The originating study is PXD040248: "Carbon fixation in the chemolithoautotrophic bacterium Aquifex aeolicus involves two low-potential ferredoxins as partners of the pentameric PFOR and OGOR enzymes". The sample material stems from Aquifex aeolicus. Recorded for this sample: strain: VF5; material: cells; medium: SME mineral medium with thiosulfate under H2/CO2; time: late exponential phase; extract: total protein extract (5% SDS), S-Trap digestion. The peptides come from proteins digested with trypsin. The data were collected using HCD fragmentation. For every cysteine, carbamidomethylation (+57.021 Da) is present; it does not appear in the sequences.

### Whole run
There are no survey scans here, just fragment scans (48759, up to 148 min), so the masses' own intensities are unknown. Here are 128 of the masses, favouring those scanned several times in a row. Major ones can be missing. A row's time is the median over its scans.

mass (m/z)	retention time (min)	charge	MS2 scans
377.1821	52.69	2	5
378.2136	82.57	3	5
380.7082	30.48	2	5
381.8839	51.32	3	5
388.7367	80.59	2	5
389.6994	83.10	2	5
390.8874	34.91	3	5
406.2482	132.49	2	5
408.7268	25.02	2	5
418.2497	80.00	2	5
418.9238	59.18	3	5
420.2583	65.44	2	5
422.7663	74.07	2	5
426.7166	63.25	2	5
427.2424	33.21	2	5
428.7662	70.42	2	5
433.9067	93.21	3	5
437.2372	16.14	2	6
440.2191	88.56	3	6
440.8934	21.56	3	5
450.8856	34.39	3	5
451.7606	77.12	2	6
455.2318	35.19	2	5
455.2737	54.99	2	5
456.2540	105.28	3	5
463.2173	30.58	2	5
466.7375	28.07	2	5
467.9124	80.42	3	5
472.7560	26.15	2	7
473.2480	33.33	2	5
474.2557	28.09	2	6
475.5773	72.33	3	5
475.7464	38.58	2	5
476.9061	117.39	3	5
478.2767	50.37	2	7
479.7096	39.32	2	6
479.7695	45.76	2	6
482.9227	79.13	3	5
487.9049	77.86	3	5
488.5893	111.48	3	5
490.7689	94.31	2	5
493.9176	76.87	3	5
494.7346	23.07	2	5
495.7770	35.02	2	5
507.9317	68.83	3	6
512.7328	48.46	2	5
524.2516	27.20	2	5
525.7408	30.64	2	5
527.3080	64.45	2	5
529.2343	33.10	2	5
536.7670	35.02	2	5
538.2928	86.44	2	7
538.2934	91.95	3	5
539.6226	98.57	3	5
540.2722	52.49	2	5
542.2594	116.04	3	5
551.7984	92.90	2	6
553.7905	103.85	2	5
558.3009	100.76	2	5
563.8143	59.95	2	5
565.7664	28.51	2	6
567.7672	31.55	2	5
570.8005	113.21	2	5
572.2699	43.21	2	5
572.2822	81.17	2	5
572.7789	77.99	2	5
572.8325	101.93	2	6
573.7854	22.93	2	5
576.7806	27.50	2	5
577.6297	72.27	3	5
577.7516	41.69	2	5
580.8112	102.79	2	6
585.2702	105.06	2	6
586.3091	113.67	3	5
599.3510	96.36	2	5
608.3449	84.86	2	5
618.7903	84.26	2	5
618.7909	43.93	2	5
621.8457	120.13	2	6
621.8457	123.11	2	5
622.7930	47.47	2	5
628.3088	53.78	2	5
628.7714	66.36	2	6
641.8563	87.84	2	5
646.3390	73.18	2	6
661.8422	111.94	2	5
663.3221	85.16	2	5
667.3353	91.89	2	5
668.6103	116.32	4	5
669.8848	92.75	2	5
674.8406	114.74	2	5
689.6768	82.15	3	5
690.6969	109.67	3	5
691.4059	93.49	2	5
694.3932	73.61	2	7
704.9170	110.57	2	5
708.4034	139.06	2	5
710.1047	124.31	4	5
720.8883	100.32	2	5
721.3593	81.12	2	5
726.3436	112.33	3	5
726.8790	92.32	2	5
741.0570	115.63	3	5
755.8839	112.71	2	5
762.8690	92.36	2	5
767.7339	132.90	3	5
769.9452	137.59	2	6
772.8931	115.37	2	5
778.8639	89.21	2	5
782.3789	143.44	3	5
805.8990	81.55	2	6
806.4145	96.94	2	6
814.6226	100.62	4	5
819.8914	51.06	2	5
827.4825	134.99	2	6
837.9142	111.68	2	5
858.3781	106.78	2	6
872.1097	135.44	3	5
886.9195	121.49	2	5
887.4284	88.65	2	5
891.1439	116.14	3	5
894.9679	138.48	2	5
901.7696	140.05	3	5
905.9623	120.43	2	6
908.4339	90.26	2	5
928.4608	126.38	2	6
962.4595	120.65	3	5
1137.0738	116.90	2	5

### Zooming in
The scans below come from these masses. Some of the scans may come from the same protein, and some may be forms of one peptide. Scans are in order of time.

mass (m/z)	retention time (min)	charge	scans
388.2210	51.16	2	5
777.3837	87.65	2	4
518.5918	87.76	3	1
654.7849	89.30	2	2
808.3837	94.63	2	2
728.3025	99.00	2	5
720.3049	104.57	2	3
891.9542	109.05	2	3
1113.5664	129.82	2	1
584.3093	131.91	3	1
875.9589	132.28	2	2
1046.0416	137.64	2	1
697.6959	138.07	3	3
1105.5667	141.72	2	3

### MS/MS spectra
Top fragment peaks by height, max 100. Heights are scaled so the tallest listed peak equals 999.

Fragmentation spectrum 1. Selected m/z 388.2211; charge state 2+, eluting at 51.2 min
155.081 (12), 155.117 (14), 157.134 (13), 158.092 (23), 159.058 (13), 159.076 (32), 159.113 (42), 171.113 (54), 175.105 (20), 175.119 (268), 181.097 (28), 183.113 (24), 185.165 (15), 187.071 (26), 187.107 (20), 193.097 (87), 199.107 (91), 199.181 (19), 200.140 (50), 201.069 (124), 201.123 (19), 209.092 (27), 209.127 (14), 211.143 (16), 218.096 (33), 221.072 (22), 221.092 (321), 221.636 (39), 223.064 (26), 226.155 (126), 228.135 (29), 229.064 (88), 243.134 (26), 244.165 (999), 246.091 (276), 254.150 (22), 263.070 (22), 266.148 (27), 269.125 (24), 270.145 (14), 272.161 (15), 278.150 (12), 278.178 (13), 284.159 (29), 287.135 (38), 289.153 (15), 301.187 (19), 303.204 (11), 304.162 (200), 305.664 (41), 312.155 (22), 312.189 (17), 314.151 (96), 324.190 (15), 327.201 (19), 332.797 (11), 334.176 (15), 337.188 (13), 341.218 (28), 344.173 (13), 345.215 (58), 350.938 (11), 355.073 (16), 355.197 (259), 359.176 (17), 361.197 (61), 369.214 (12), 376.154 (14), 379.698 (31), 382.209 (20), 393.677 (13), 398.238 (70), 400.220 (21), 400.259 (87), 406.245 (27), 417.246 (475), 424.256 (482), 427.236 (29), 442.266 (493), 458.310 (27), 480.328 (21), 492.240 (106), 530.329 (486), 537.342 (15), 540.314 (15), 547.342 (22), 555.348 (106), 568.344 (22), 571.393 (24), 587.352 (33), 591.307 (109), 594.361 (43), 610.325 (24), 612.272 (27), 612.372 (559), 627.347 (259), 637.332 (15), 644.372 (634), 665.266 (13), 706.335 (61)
Fragment annotation: y2 (244.165) | y3 (345.215) | y4 (442.266) | y4++ (221.636) | y5 (555.348) | y5++ (278.178) | y6 (612.372) | b2 (221.092) | b3 (334.176) | y2-H2O (226.155) | y3-H2O (327.201) | y4-H2O (424.256) | y5-H2O (537.342) | y6-H2O (594.361) | a2 (193.097) | int(IPT) (312.189) | int(GIPT) (369.214)
Match: YGIPTPK - 99%
From: Succinyl-CoA ligase beta subunit (sucC1, O67330)

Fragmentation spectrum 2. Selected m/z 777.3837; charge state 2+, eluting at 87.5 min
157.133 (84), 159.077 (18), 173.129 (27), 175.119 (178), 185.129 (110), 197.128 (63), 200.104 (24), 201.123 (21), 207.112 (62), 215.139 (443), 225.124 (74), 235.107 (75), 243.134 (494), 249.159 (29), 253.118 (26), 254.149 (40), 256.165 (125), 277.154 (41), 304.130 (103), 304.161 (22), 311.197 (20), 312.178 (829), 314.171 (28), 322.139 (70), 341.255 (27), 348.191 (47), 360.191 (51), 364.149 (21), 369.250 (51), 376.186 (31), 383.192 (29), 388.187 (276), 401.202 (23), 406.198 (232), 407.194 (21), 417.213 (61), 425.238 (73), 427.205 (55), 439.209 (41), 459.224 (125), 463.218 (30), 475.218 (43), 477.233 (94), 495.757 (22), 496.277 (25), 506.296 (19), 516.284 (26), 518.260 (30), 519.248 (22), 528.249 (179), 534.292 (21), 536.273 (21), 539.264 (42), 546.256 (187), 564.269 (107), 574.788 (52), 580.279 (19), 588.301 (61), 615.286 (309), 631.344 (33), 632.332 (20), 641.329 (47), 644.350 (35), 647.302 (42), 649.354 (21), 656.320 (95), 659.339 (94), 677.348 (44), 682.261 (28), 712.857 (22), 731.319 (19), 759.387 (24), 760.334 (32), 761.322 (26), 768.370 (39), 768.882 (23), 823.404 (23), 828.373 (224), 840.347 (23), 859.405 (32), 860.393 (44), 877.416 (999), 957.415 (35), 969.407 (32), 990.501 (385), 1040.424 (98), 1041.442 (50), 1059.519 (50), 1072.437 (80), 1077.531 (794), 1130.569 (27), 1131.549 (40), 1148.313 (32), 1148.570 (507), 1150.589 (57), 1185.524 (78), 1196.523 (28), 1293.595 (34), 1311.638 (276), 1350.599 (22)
Fragment annotation: y1 (175.119) | y2 (312.178) | y3 (427.205) | y4 (528.249) | y5 (615.286) | y7 (877.416) | y7++ (439.209) | y8 (990.501) | y8++ (495.757) | y9 (1077.531) | y9++ (539.264) | y10 (1148.570) | y10++ (574.788) | y11 (1311.638) | y11++ (656.320) | y12++ (712.857) | b2 (243.134) | b3 (406.198) | b4 (477.233) | b5 (564.269) | b6 (677.348) | y6-H2O (760.334) | y6-NH3 (761.322) | y7-H2O (859.405) | y7-NH3 (860.393) | y9-H2O (1059.519) | y10-H2O (1130.569) | y10-NH3 (1131.549) | b2-H2O (225.124) | b3-H2O (388.187) | b4-H2O (459.224) | b5-H2O (546.256) | b6-H2O (659.339) | a2 (215.139) | a5 (536.273) | a6 (649.354) | parent-H2O++ (768.370) | int(AS) (159.077) | int(SI-CO) (173.129) | int(SI) (201.123) | int(YA-CO) (207.112) | int(YA) (235.107) | int(LY-CO) (249.159) | int(LY) (277.154) | int(YAS-H2O) (304.130) | int(YAS) (322.139) | int(LYA) (348.191)
Match: ELYASIVYSTDHR - 99%
From: Succinyl-CoA ligase beta subunit (sucC1, O67330)

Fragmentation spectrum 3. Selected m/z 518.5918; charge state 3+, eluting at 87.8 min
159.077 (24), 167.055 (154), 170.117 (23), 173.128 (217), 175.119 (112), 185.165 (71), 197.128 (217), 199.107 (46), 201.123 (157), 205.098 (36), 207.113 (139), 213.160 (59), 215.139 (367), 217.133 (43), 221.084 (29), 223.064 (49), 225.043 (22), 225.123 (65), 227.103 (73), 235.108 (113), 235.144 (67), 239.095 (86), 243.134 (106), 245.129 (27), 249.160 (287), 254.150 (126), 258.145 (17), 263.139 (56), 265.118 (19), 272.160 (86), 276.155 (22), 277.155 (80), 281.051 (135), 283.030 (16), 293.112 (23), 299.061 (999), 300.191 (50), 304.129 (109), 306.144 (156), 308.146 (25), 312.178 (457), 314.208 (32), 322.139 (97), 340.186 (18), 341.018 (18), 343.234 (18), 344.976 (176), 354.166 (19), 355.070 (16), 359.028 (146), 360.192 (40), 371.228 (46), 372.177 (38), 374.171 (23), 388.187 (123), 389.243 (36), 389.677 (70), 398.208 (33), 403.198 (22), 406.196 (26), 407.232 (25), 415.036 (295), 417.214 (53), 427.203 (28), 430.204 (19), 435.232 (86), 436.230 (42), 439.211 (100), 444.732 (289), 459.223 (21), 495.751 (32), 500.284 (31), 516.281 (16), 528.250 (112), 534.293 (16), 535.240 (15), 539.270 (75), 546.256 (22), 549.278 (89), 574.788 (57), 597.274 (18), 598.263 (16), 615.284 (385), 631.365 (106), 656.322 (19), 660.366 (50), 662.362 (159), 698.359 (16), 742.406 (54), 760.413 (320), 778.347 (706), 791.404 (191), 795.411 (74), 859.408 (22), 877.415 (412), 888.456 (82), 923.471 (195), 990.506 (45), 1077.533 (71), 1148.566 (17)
The same neutral mass as scan 2, in a different charge state and at about the same time. Recurring here: that scan's y7++, y8, y8++, y9, y9++, y10, y10++ and y11++.
Fragment annotation: y1 (175.119) | y2 (312.178) | y3 (427.203) | y4 (528.250) | y5 (615.284) | y5++ (308.146) | y6 (778.347) | y6++ (389.677) | y7 (877.415) | y7++ (439.211) | y8 (990.506) | y8++ (495.751) | y9 (1077.533) | y9++ (539.270) | y10 (1148.566) | y10++ (574.788) | y11++ (656.322) | b2 (243.134) | b3 (406.196) | y3-H2O++ (205.098) | y5-H2O (597.274) | y5-NH3 (598.263) | y7-H2O (859.408) | y7-H2O++ (430.204) | b2-H2O (225.123) | b3-H2O (388.187) | b4-H2O (459.223) | b5-H2O (546.256) | a2 (215.139) | int(ASI-H2O) (254.150) | int(ASI) (272.160) | int(SIV) (300.191) | int(YAS-H2O) (304.129) | int(YAS) (322.139) | int(ASIV) (371.228)
Match: ELYASIVYSTDHR - 99%
From: Succinyl-CoA ligase beta subunit (sucC1, O67330)

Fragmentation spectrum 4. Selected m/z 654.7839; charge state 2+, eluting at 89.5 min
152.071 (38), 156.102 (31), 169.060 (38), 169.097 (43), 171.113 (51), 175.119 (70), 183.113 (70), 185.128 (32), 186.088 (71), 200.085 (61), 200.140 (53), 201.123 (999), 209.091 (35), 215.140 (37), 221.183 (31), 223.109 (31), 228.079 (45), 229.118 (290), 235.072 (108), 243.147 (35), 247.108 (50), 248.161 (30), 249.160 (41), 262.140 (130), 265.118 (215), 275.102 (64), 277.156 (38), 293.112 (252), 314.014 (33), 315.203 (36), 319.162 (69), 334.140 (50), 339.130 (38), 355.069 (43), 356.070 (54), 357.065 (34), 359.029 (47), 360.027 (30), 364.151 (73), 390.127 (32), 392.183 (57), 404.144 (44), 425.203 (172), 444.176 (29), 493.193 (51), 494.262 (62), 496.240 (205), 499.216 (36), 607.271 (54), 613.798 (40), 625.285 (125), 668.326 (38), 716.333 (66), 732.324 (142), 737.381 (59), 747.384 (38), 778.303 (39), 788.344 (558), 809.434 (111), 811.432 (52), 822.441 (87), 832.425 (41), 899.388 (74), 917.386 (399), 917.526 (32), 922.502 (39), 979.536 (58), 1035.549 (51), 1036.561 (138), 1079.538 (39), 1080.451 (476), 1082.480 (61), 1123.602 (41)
Fragment annotation: y2 (262.140) | y3 (425.203) | y4 (496.240) | y5 (625.285) | y6 (788.344) | y7 (917.386) | y8 (1080.451) | b2 (229.118) | b3 (392.183) | y5-H2O (607.271) | a2 (201.123) | int(LY-CO) (249.160) | int(YE-CO) (265.118) | int(YE-H2O) (275.102) | int(LY) (277.156) | int(YE) (293.112) | int(YEA) (364.151) | int(EYEA) (493.193)
Match: DLYEYEAYDK - 99%
From: Succinyl-CoA ligase beta subunit (sucC1, O67330)

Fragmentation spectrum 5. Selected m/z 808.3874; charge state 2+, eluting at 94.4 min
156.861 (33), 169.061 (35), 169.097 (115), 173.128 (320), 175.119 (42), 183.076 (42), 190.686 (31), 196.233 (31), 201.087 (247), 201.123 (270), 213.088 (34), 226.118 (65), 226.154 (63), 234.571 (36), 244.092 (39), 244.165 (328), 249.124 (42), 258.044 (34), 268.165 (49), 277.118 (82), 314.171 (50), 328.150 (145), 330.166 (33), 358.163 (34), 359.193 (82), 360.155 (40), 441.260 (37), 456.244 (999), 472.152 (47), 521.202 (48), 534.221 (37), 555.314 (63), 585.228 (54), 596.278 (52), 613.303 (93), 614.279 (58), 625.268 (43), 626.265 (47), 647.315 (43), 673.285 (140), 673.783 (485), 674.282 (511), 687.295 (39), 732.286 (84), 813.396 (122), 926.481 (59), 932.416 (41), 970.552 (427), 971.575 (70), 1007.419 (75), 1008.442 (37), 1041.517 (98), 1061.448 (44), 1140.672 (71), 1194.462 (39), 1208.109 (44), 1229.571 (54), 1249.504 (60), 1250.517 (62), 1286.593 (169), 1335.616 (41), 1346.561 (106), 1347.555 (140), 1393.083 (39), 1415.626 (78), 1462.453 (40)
Fragment annotation: y3 (359.193) | y4 (456.244) | y5 (555.314) | y7 (813.396) | y8 (926.481) | y9 (1041.517) | y11 (1229.571) | y12 (1286.593) | y13 (1415.626) | b2 (201.123) | b3 (330.166) | b10 (1061.448) | a2 (173.128) | int(EGG) (244.092) | int(DIE) (358.163)
Match: SLEGGMDIEEVPPDK - 85%; alternatively none of these - 15%
From: Succinyl-CoA ligase beta subunit (sucC1, O67330)

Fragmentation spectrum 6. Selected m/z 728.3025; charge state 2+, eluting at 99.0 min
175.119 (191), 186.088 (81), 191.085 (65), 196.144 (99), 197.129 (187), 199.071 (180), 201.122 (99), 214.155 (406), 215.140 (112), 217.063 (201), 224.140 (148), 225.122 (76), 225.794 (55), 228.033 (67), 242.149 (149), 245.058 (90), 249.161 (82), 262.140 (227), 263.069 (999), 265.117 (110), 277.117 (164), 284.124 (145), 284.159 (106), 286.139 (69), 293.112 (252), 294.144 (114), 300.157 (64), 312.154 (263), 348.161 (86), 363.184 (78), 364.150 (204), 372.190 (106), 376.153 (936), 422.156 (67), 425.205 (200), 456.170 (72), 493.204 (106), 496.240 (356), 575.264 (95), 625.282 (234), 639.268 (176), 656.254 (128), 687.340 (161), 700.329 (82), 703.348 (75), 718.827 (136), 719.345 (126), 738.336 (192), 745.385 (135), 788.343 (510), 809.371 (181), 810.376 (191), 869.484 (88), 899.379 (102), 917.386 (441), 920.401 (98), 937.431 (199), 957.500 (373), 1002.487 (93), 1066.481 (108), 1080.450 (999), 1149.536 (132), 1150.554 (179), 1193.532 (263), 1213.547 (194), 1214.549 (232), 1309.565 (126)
Relative to scan 4, the neutral mass is about 147.04 Da heavier. Shared peaks include that scan's y2, y3, y4, y5, y6, y7 and y8. Shifted by that mass: that scan's b2 to 376.153 (b3 here).
Fragment annotation: y2 (262.140) | y3 (425.205) | y4 (496.240) | y5 (625.282) | y6 (788.343) | y7 (917.386) | y8 (1080.450) | y9 (1193.532) | b2 (263.069) | b3 (376.153) | y7-H2O (899.379) | b2-CH4SO (199.071) | b2-H2O (245.058) | b3-CH4SO (312.154) | a3 (348.161) | int(YE-CO) (265.117) | int(YE) (293.112) | int(YEA) (364.150) | int(EYE) (422.156)
Match: M(ox)DLYEYEAYDK - 99%
From: Succinyl-CoA ligase beta subunit (sucC1, O67330)
Likely interfering peptide: QLFEQAVEM(ox)SEK (2+, m/z 727.85): b2 (242.149) | y3 (363.184) | y5 (639.268) | y6 (738.336) | y7 (809.371) | y8 (937.431) | y10 (1213.547)

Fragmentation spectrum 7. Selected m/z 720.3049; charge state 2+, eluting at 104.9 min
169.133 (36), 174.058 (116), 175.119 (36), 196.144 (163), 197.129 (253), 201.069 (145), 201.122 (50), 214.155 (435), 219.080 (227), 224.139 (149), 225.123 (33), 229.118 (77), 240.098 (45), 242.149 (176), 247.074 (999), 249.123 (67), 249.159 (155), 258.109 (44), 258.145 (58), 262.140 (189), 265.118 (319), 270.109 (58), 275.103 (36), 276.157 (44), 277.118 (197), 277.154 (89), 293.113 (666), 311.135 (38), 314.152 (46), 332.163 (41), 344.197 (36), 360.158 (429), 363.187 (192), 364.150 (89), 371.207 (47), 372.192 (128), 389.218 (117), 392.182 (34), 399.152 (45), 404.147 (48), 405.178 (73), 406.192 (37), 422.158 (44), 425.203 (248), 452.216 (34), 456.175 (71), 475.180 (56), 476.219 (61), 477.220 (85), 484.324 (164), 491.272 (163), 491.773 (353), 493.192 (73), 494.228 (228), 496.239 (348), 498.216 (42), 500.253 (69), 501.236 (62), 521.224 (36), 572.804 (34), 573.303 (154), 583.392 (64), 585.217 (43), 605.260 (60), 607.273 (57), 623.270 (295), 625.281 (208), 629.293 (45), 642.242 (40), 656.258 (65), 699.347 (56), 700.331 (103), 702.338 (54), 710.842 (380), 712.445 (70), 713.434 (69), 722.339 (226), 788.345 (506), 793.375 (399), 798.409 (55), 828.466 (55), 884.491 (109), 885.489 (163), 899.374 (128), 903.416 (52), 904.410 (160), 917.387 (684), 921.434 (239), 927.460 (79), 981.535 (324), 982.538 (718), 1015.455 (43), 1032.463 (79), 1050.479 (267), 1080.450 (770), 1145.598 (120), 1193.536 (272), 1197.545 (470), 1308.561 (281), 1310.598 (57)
Compared with scan 6, this peptide measures about 16.00 Da lighter. The peaks in common include that scan's y2, y3, y4, y5, y6, y7, y8 and y9. Moved by the same mass: scan 6's b2 to 247.074, b3 to 360.158.
Fragment annotation: y2 (262.140) | y3 (425.203) | y4 (496.239) | y5 (625.281) | y6 (788.345) | y7 (917.387) | y8 (1080.450) | y9 (1193.536) | y10 (1308.561) | b2 (247.074) | b3 (360.158) | y5-H2O (607.273) | y7-H2O (899.374) | a2 (219.080) | a3 (332.163) | int(YEA) (364.150) | int(DLY) (392.182) | int(EYE-H2O) (404.147) | int(EYE) (422.158) | int(EYEA) (493.192) | int(DLYE) (521.224) | int(YEYE) (585.217)
Match: MDLYEYEAYDK - 99%
From: Succinyl-CoA ligase beta subunit (sucC1, O67330)
Likely interfering peptide: YEYPGDEVPVIR (2+, m/z 718.85): y1 (175.119) | b2 (293.113) | b3 (456.175) | y4 (484.324) | y5 (583.392) | y9 (981.535)

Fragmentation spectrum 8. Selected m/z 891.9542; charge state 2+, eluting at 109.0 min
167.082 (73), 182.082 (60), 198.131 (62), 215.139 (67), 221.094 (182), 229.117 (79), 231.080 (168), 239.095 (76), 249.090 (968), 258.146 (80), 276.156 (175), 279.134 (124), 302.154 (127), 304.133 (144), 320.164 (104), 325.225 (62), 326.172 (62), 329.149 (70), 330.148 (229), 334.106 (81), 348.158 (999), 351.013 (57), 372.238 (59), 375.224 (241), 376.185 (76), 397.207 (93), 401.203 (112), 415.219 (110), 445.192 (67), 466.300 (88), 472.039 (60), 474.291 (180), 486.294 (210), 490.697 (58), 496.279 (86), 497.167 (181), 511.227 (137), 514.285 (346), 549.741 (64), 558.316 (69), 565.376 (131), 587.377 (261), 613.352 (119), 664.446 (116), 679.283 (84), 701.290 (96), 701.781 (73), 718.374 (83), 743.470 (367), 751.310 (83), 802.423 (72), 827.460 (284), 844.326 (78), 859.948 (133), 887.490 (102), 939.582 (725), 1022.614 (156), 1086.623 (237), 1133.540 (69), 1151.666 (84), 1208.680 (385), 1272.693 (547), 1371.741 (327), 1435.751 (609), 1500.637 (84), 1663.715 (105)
Fragment annotation: y2 (276.156) | y3 (375.224) | y4 (474.291) | y5 (587.377) | y7 (743.470) | y9 (939.582) | y10 (1086.623) | y12 (1272.693) | y13 (1435.751) | y13++ (718.374) | b2 (249.090) | b3 (348.158) | b4 (511.227) | b7 (844.326) | y2-H2O (258.146) | y11-CH4SO (1151.666) | b2-H2O (231.080) | b3-H2O (330.148) | b6-H2O (679.283) | a2 (221.094) | a3 (320.164) | int(VE) (229.117) | int(GEM(ox)) (334.106) | int(PVGVL) (466.300) | int(YGEM(ox)) (497.167)
Match: M(ox)TVYGEM(ox)PVGVLVVEK - 99%
From: Succinyl-CoA ligase beta subunit (sucC1, O67330)

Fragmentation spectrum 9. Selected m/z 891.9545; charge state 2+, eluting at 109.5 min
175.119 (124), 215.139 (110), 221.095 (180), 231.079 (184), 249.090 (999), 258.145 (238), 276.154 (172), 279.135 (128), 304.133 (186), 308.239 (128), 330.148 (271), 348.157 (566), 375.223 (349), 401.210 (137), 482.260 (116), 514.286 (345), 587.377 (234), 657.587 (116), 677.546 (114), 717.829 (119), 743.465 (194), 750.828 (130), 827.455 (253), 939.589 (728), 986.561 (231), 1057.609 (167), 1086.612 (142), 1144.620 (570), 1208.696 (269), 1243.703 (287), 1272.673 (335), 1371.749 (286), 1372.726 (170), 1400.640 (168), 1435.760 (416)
The same precursor as scan 8 and at about the same time. Shared peaks include scan 8's y2, y3, y5, y7, y9, y10, y12 and y13.
Fragment annotation: y2 (276.154) | y3 (375.223) | y5 (587.377) | y7 (743.465) | y9 (939.589) | y10 (1086.612) | y12 (1272.673) | y13 (1435.760) | b2 (249.090) | b3 (348.157) | y2-H2O (258.145) | y13-CH4SO (1371.749) | b2-H2O (231.079) | b3-H2O (330.148) | a2 (221.095)
Match: M(ox)TVYGEM(ox)PVGVLVVEK - 99%
From: Succinyl-CoA ligase beta subunit (sucC1, O67330)

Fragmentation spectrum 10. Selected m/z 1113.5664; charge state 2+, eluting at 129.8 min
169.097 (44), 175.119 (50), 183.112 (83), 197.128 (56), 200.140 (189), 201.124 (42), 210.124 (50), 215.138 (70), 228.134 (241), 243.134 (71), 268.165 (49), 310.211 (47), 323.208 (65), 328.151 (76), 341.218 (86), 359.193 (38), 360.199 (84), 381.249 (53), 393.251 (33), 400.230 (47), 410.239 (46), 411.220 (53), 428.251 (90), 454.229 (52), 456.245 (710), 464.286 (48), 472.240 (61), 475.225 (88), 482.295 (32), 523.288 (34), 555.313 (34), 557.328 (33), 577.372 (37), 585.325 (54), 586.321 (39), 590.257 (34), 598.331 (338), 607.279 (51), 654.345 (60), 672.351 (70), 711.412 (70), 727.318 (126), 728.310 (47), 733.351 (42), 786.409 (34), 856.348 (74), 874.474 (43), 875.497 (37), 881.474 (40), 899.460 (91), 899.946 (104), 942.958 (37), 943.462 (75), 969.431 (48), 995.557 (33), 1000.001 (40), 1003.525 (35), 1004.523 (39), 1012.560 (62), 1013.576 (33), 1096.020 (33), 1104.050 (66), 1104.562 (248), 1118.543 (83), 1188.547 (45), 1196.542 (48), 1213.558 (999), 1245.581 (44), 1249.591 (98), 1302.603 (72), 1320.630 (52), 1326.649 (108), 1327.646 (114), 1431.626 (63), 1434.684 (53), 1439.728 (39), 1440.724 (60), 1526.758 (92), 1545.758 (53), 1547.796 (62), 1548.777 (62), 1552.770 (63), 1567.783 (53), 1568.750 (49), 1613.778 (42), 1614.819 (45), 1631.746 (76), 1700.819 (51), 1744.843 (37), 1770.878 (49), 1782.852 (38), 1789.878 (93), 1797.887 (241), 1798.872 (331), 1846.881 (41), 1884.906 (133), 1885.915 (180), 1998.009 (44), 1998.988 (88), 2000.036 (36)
Against scan 5, the neutral mass is about 610.36 Da heavier. Shared peaks include scan 5's y3, y4 and y5.
Fragment annotation: y3 (359.193) | y4 (456.245) | y5 (555.313) | y10 (1188.547) | y11 (1245.581) | y12 (1302.603) | y13 (1431.626) | y15 (1631.746) | y16 (1744.843) | b2 (169.097) | b3 (268.165) | b4 (381.249) | b5 (482.295) | b17 (1770.878) | b5-H2O (464.286) | b6-H2O (577.372) | parent-H2O++ (1104.562)
Match: APVLTLSLEGGM(ox)DIEEVPPDK - 99%
From: Succinyl-CoA ligase beta subunit (sucC1, O67330)
Likely interfering peptide: QVISPSSSLIPFLEHDDANR (2+, m/z 1113.06): y1 (175.119) | b2 (228.134) | b3 (341.218) | y3 (360.199) | b4 (428.251) | y4 (475.225) | y5 (590.257) | y8 (969.431) | b10 (1012.560) | y10 (1213.558) | y11 (1326.649) | y12 (1439.728) | y13 (1526.758) | y15 (1700.819) | y16 (1797.887) | y17 (1884.906)

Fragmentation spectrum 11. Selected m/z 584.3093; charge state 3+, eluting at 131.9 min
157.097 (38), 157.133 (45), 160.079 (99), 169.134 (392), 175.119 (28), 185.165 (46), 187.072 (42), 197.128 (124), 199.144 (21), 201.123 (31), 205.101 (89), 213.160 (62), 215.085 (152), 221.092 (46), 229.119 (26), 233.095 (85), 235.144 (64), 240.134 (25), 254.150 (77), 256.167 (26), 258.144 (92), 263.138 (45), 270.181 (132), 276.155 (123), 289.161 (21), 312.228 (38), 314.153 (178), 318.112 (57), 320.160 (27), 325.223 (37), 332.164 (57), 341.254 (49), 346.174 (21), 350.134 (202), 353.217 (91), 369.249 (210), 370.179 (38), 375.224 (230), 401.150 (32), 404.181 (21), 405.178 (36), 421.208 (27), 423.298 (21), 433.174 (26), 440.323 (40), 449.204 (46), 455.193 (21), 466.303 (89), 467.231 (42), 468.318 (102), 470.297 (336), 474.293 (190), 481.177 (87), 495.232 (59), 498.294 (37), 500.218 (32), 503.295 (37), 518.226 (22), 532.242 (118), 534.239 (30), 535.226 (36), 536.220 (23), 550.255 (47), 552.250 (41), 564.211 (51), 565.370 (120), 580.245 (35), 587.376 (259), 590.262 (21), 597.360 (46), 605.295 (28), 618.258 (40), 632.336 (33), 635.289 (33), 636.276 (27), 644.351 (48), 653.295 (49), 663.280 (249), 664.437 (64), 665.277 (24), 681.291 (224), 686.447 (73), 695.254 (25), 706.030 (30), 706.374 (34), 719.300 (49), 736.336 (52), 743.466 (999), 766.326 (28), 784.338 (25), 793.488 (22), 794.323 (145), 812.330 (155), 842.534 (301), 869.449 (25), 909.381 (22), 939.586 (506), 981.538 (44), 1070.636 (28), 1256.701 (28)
Relative to scan 8, the neutral mass is about 31.99 Da lighter. Recurring here: scan 8's y2, y3, y4, y5, y7 and y9. Shifted by that mass: that scan's b7 to 812.330.
Fragment annotation: y2 (276.155) | y3 (375.224) | y4 (474.293) | y5 (587.376) | y6 (686.447) | y7 (743.466) | y8 (842.534) | y9 (939.586) | y9++ (470.297) | y10 (1070.636) | y12 (1256.701) | b2 (233.095) | b3 (332.164) | b4 (495.232) | b5 (552.250) | b6 (681.291) | b7 (812.330) | b8 (909.381) | y2-H2O (258.144) | b2-H2O (215.085) | b3-H2O (314.153) | b5-H2O (534.239) | b6-H2O (663.280) | b7-H2O (794.323) | a2 (205.101) | a4 (467.231) | a6 (653.295) | a7 (784.338) | int(VG) (157.097) | int(PV-CO) (169.134) | int(VL-CO) (185.165) | int(GE) (187.072) | int(PV) (197.128) | int(VV) (199.144) | int(TV) (201.123) | int(VL) (213.160) | int(YG) (221.092) | int(VE) (229.119) | int(VY-CO) (235.144) | int(PVG) (254.150) | int(VGV) (256.167) | int(VY) (263.138) | int(GVL) (270.181) | int(VLV) (312.228) | int(GEM) (318.112) | int(VYG) (320.160) | int(YGE) (350.134) | int(PVGV) (353.217) | int(VGVL) (369.249) | int(TVYG) (421.208) | int(VYGE) (449.204) | int(PVGVL) (466.303) | int(YGEM) (481.177) | int(PVGVLV) (565.370)
Match: MTVYGEMPVGVLVVEK - 99%
From: Succinyl-CoA ligase beta subunit (sucC1, O67330)

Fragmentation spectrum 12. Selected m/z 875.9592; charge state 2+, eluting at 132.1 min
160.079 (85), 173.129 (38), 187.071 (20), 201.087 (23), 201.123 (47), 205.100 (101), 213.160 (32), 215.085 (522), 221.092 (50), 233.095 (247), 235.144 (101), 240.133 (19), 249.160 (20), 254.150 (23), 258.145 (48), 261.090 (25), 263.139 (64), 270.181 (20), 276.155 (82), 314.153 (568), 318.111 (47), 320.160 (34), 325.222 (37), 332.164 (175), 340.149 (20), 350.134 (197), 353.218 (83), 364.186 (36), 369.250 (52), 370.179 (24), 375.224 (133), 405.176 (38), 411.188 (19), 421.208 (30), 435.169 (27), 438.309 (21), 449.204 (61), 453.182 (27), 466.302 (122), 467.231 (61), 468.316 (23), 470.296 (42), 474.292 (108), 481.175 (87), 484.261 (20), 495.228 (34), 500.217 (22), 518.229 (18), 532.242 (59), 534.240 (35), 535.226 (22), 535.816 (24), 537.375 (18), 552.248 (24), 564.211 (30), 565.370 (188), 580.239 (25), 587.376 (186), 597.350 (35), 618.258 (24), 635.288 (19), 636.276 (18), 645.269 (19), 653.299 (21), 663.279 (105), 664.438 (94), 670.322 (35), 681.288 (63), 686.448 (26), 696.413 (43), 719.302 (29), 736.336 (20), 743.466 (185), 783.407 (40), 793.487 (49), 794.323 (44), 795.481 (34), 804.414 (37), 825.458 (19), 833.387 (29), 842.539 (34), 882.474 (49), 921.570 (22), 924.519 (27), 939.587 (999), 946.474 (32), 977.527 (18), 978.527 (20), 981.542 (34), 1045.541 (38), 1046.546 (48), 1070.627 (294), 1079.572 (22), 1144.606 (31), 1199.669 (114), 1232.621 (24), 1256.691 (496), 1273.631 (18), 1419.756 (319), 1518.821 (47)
The same neutral mass as scan 11, in a different charge state and at about the same time. The peaks in common include scan 11's y5, y6, y7, y8, y9, y9++, y10 and y12.
Fragment annotation: y2 (276.155) | y3 (375.224) | y4 (474.292) | y5 (587.376) | y6 (686.448) | y7 (743.466) | y8 (842.539) | y9 (939.587) | y9++ (470.296) | y10 (1070.627) | y10++ (535.816) | y11 (1199.669) | y12 (1256.691) | y13 (1419.756) | y14 (1518.821) | b2 (233.095) | b3 (332.164) | b4 (495.228) | b5 (552.248) | b6 (681.288) | y2-H2O (258.145) | y9-H2O (921.570) | b2-H2O (215.085) | b3-H2O (314.153) | b5-H2O (534.240) | b6-H2O (663.279) | b7-H2O (794.323) | a2 (205.100) | a4 (467.231) | a6 (653.299) | int(TV-CO) (173.129) | int(GE) (187.071) | int(TV) (201.123) | int(VL) (213.160) | int(YG) (221.092) | int(VY-CO) (235.144) | int(PVG) (254.150) | int(EM) (261.090) | int(VY) (263.139) | int(GVL) (270.181) | int(GEM) (318.111) | int(VYG) (320.160) | int(YGE) (350.134) | int(PVGV) (353.218) | int(TVY) (364.186) | int(VGVL) (369.250) | int(TVYG) (421.208) | int(VYGE) (449.204) | int(PVGVL) (466.302) | int(YGEM) (481.175) | int(PVGVLV) (565.370)
Match: MTVYGEMPVGVLVVEK - 99%
From: Succinyl-CoA ligase beta subunit (sucC1, O67330)

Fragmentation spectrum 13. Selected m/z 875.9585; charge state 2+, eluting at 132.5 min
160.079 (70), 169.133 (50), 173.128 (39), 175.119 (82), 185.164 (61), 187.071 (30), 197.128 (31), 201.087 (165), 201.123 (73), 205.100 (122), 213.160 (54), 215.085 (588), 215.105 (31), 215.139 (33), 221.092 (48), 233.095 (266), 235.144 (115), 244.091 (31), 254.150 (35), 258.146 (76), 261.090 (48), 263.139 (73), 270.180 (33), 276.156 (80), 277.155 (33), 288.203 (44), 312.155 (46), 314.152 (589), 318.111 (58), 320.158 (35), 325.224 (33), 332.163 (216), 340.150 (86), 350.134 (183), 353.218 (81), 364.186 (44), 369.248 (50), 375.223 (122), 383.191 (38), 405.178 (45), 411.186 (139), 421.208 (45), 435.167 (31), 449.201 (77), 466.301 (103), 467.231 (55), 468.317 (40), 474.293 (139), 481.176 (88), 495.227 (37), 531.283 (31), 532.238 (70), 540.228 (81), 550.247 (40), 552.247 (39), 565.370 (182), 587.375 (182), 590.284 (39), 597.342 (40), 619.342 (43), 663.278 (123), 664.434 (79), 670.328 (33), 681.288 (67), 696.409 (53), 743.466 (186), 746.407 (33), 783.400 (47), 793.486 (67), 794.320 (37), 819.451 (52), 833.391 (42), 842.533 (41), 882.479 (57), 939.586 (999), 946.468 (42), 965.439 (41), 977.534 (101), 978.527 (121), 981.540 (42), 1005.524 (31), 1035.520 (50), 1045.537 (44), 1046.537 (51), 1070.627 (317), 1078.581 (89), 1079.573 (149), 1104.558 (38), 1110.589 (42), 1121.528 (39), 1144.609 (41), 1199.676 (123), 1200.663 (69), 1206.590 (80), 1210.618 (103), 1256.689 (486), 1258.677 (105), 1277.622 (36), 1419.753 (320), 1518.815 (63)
The same precursor as scan 12 and at about the same time. Recurring here: that scan's y7, y8, y9, y10, y11, y12, y13 and y14.
Fragment annotation: y2 (276.156) | y3 (375.223) | y4 (474.293) | y5 (587.375) | y7 (743.466) | y8 (842.533) | y9 (939.586) | y10 (1070.627) | y11 (1199.676) | y12 (1256.689) | y13 (1419.753) | y14 (1518.815) | b2 (233.095) | b3 (332.163) | b4 (495.227) | b5 (552.247) | b6 (681.288) | b12 (1277.622) | y2-H2O (258.146) | b2-H2O (215.085) | b3-H2O (314.152) | b6-H2O (663.278) | b7-H2O (794.320) | a2 (205.100) | a4 (467.231) | int(PV-CO) (169.133) | int(TV-CO) (173.128) | int(VL-CO) (185.164) | int(GE) (187.071) | int(PV) (197.128) | int(TV) (201.123) | int(VL) (213.160) | int(YG) (221.092) | int(VY-CO) (235.144) | int(PVG) (254.150) | int(EM) (261.090) | int(VY) (263.139) | int(GVL) (270.180) | int(GEM) (318.111) | int(VYG) (320.158) | int(YGE) (350.134) | int(PVGV) (353.218) | int(TVY) (364.186) | int(VGVL) (369.248) | int(TVYG) (421.208) | int(VYGE) (449.201) | int(PVGVL) (466.301) | int(YGEM) (481.176) | int(PVGVLV) (565.370)
Match: MTVYGEMPVGVLVVEK - 99%
From: Succinyl-CoA ligase beta subunit (sucC1, O67330)

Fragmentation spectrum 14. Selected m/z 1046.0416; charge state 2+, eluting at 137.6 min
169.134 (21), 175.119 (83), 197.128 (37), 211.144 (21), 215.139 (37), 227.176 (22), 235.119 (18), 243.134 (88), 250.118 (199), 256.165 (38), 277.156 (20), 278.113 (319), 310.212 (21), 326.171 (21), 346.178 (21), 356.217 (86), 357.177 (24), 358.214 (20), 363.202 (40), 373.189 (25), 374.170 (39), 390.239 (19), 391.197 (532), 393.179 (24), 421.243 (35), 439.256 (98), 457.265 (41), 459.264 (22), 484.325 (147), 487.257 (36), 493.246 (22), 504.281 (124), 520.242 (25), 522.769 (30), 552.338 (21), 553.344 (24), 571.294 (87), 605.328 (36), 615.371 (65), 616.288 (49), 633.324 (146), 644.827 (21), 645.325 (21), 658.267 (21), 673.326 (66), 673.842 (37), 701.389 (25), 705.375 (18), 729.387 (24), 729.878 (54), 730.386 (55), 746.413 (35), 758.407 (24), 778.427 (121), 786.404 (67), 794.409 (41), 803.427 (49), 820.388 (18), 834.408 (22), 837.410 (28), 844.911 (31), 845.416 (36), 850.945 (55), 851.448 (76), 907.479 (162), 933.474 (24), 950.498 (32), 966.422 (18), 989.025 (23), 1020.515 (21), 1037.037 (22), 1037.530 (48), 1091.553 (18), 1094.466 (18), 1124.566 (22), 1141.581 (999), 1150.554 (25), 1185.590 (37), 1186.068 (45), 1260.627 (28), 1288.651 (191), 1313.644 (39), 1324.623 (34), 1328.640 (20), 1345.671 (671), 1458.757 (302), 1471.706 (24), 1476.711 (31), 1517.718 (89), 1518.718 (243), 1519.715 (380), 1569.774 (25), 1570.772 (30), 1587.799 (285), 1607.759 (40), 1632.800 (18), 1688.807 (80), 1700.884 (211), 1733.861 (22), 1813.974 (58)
Fragment annotation: y1 (175.119) | y4 (484.325) | y5 (615.371) | y6 (778.427) | y7 (907.479) | y8++ (522.769) | y9 (1141.581) | y9++ (571.294) | y10 (1288.651) | y10++ (644.827) | y11 (1345.671) | y12 (1458.757) | y12++ (729.878) | y13 (1587.799) | y13++ (794.409) | y14 (1700.884) | y14++ (850.945) | y15 (1813.974) | y16++ (989.025) | b2 (278.113) | b3 (391.197) | b4 (504.281) | b5 (633.324) | b6 (746.413) | b7 (803.427) | b8 (950.498) | b11 (1313.644) | b12 (1476.711) | b13 (1607.759) | y9-NH3 (1124.566) | y11-NH3 (1328.640) | y13-H2O (1569.774) | y13-NH3 (1570.772) | b3-H2O (373.189) | b3-NH3 (374.170) | b4-NH3 (487.257) | b6-NH3 (729.387) | b7-NH3 (786.404) | b8-NH3 (933.474) | a2 (250.118) | a3 (363.202) | a5 (605.328) | parent-H2O++ (1037.037) | parent-NH3++ (1037.530) | int(PV-CO) (169.134) | int(PV) (197.128) | int(LE-CO) (215.139) | int(LL) (227.176) | int(PH) (235.119) | int(LE) (243.134) | int(YL) (277.156) | int(PVL) (310.212) | int(LLE) (356.217) | int(YLL) (390.239) | int(PHEYM) (658.267) | y10++ isotope (645.325) | y12++ isotope (730.386) | y14++ isotope (851.448)
Match: NYLLELGFPHEYMPVLR - 99%
From: Succinyl-CoA ligase beta subunit (sucC1, O67330)

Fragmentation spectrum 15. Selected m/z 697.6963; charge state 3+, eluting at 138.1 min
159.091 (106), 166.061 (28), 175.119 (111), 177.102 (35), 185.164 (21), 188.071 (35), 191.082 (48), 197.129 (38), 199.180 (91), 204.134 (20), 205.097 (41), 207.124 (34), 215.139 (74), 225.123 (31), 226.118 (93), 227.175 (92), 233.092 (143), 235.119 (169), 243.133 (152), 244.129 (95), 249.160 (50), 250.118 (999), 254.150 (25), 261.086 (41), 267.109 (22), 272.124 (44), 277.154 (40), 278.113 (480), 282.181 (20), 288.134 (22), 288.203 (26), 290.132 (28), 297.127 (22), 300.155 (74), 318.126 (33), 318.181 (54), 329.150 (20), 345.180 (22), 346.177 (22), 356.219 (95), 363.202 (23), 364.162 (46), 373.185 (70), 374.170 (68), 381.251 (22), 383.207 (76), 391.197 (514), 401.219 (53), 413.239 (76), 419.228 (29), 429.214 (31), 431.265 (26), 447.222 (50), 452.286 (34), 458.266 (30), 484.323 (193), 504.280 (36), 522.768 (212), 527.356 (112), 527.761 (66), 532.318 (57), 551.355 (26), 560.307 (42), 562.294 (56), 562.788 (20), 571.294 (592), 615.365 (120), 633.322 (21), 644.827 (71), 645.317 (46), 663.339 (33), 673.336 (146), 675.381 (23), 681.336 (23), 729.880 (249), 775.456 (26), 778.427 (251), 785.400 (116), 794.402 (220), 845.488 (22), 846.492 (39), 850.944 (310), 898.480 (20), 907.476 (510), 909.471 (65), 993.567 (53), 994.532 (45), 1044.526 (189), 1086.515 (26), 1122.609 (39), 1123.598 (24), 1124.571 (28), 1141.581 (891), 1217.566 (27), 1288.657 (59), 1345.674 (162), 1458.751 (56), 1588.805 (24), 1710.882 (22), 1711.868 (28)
Same neutral mass as scan 14, in a different charge state and at about the same time. Recurring here: scan 14's y9++, y10, y10++, y11, y12, y12++, y13++ and y14++.
Fragment annotation: y1 (175.119) | y2 (288.203) | y4 (484.323) | y5 (615.365) | y6 (778.427) | y7 (907.476) | y8 (1044.526) | y8++ (522.768) | y9 (1141.581) | y9++ (571.294) | y10 (1288.657) | y10++ (644.827) | y11 (1345.674) | y11++ (673.336) | y12 (1458.751) | y12++ (729.880) | y13++ (794.402) | y14++ (850.944) | b2 (278.113) | b3 (391.197) | b4 (504.280) | b5 (633.322) | y9-H2O++ (562.294) | y13-H2O++ (785.400) | y15-H2O++ (898.480) | b2-NH3 (261.086) | b3-H2O (373.185) | b3-NH3 (374.170) | a2 (250.118) | a3 (363.202) | int(GF-CO) (177.102) | int(PV) (197.129) | int(LL-CO) (199.180) | int(GF) (205.097) | int(PH-CO) (207.124) | int(LE-CO) (215.139) | int(LE-H2O) (225.123) | int(LL) (227.175) | int(PH) (235.119) | int(LE) (243.133) | int(YL-CO) (249.160) | int(HE) (267.109) | int(YL) (277.154) | int(ELG) (300.155) | int(LGF) (318.181) | int(LLE) (356.219) | int(PHE) (364.162) | int(LELG) (413.239) | int(ELGF) (447.222)
Match: NYLLELGFPHEYMPVLR - 99%
From: Succinyl-CoA ligase beta subunit (sucC1, O67330)

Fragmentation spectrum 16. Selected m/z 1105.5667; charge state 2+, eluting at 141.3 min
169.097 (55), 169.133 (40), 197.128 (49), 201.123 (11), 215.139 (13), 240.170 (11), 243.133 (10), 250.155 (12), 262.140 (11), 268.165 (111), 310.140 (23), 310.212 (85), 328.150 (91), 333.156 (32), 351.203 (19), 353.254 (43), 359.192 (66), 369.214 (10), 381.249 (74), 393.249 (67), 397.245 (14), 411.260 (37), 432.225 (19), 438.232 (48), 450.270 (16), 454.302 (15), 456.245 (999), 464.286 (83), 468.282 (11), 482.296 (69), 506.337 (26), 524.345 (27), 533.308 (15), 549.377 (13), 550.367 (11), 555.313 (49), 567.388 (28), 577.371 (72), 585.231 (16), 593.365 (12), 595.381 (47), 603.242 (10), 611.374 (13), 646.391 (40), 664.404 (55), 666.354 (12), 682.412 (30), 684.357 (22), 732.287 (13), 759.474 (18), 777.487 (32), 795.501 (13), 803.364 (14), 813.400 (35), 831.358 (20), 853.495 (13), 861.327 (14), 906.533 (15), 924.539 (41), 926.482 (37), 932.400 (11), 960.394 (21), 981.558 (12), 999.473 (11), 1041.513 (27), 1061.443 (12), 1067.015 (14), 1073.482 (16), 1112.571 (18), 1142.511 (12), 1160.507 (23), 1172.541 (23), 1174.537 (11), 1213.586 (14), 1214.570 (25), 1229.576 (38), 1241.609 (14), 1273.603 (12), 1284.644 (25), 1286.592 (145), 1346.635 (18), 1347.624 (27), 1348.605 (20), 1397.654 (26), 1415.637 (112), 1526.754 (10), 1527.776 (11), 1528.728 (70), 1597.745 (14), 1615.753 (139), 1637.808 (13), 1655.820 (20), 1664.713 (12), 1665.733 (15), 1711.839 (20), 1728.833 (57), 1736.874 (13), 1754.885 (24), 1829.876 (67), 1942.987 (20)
Compared with scan 10, this peptide measures about 16.00 Da lighter. Shared peaks include that scan's b2, b3, b4, b5, y3, y4 and y5. Moved by the same mass: that scan's b17 to 1754.885, y10 to 1172.541, y11 to 1229.576, y12 to 1286.592, y13 to 1415.637.
Fragment annotation: y2 (262.140) | y3 (359.192) | y4 (456.245) | y5 (555.313) | y6 (684.357) | y7 (813.400) | y8 (926.482) | y9 (1041.513) | y10 (1172.541) | y11 (1229.576) | y12 (1286.592) | y13 (1415.637) | y14 (1528.728) | y15 (1615.753) | y16 (1728.833) | y17 (1829.876) | b2 (169.097) | b3 (268.165) | b4 (381.249) | b5 (482.296) | b6 (595.381) | b7 (682.412) | b8 (795.501) | b9 (924.539) | b10 (981.558) | b13 (1284.644) | b16 (1655.820) | b17 (1754.885) | y4-H2O (438.232) | y15-H2O (1597.745) | b3-H2O (250.155) | b5-H2O (464.286) | b6-H2O (577.371) | b7-H2O (664.404) | b8-H2O (777.487) | b9-H2O (906.533) | b16-H2O (1637.808) | b17-H2O (1736.874) | a3 (240.170) | a4 (353.254) | a5 (454.302) | a6 (567.388) | int(PV-CO) (169.133) | int(PV) (197.128) | int(LS) (201.123) | int(LT) (215.139) | int(LE) (243.133) | int(PPD) (310.140) | int(PVL) (310.212) | int(PVLT) (411.260) | int(PVLTL) (524.345) | int(PVLTLS) (611.374)
Match: APVLTLSLEGGMDIEEVPPDK - 99%
From: Succinyl-CoA ligase beta subunit (sucC1, O67330)

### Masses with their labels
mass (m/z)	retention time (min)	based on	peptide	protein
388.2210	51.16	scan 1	YGIPTPK	sucC1
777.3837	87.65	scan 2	ELYASIVYSTDHR	sucC1
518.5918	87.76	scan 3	ELYASIVYSTDHR	sucC1
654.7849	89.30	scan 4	DLYEYEAYDK	sucC1
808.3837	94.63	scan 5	SLEGGMDIEEVPPDK	sucC1
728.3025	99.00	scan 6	M(ox)DLYEYEAYDK	sucC1
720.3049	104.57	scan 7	MDLYEYEAYDK	sucC1
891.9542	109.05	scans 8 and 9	M(ox)TVYGEM(ox)PVGVLVVEK	sucC1
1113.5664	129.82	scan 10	APVLTLSLEGGM(ox)DIEEVPPDK	sucC1
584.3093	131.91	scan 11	MTVYGEMPVGVLVVEK	sucC1
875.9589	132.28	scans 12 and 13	MTVYGEMPVGVLVVEK	sucC1
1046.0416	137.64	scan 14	NYLLELGFPHEYMPVLR	sucC1
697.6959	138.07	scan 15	NYLLELGFPHEYMPVLR	sucC1
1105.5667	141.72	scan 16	APVLTLSLEGGMDIEEVPPDK	sucC1

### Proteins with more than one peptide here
- Scans 1, 2, 3, 4, 5, 6, 7, 8, 9, 10, 11, 12, 13, 14, 15 and 16: 8 peptides of Succinyl-CoA ligase beta subunit (sucC1, O67330). These scans cover residues 1-11, 16-22, 79-94, 100-133 and 152-168 of its 436 residues.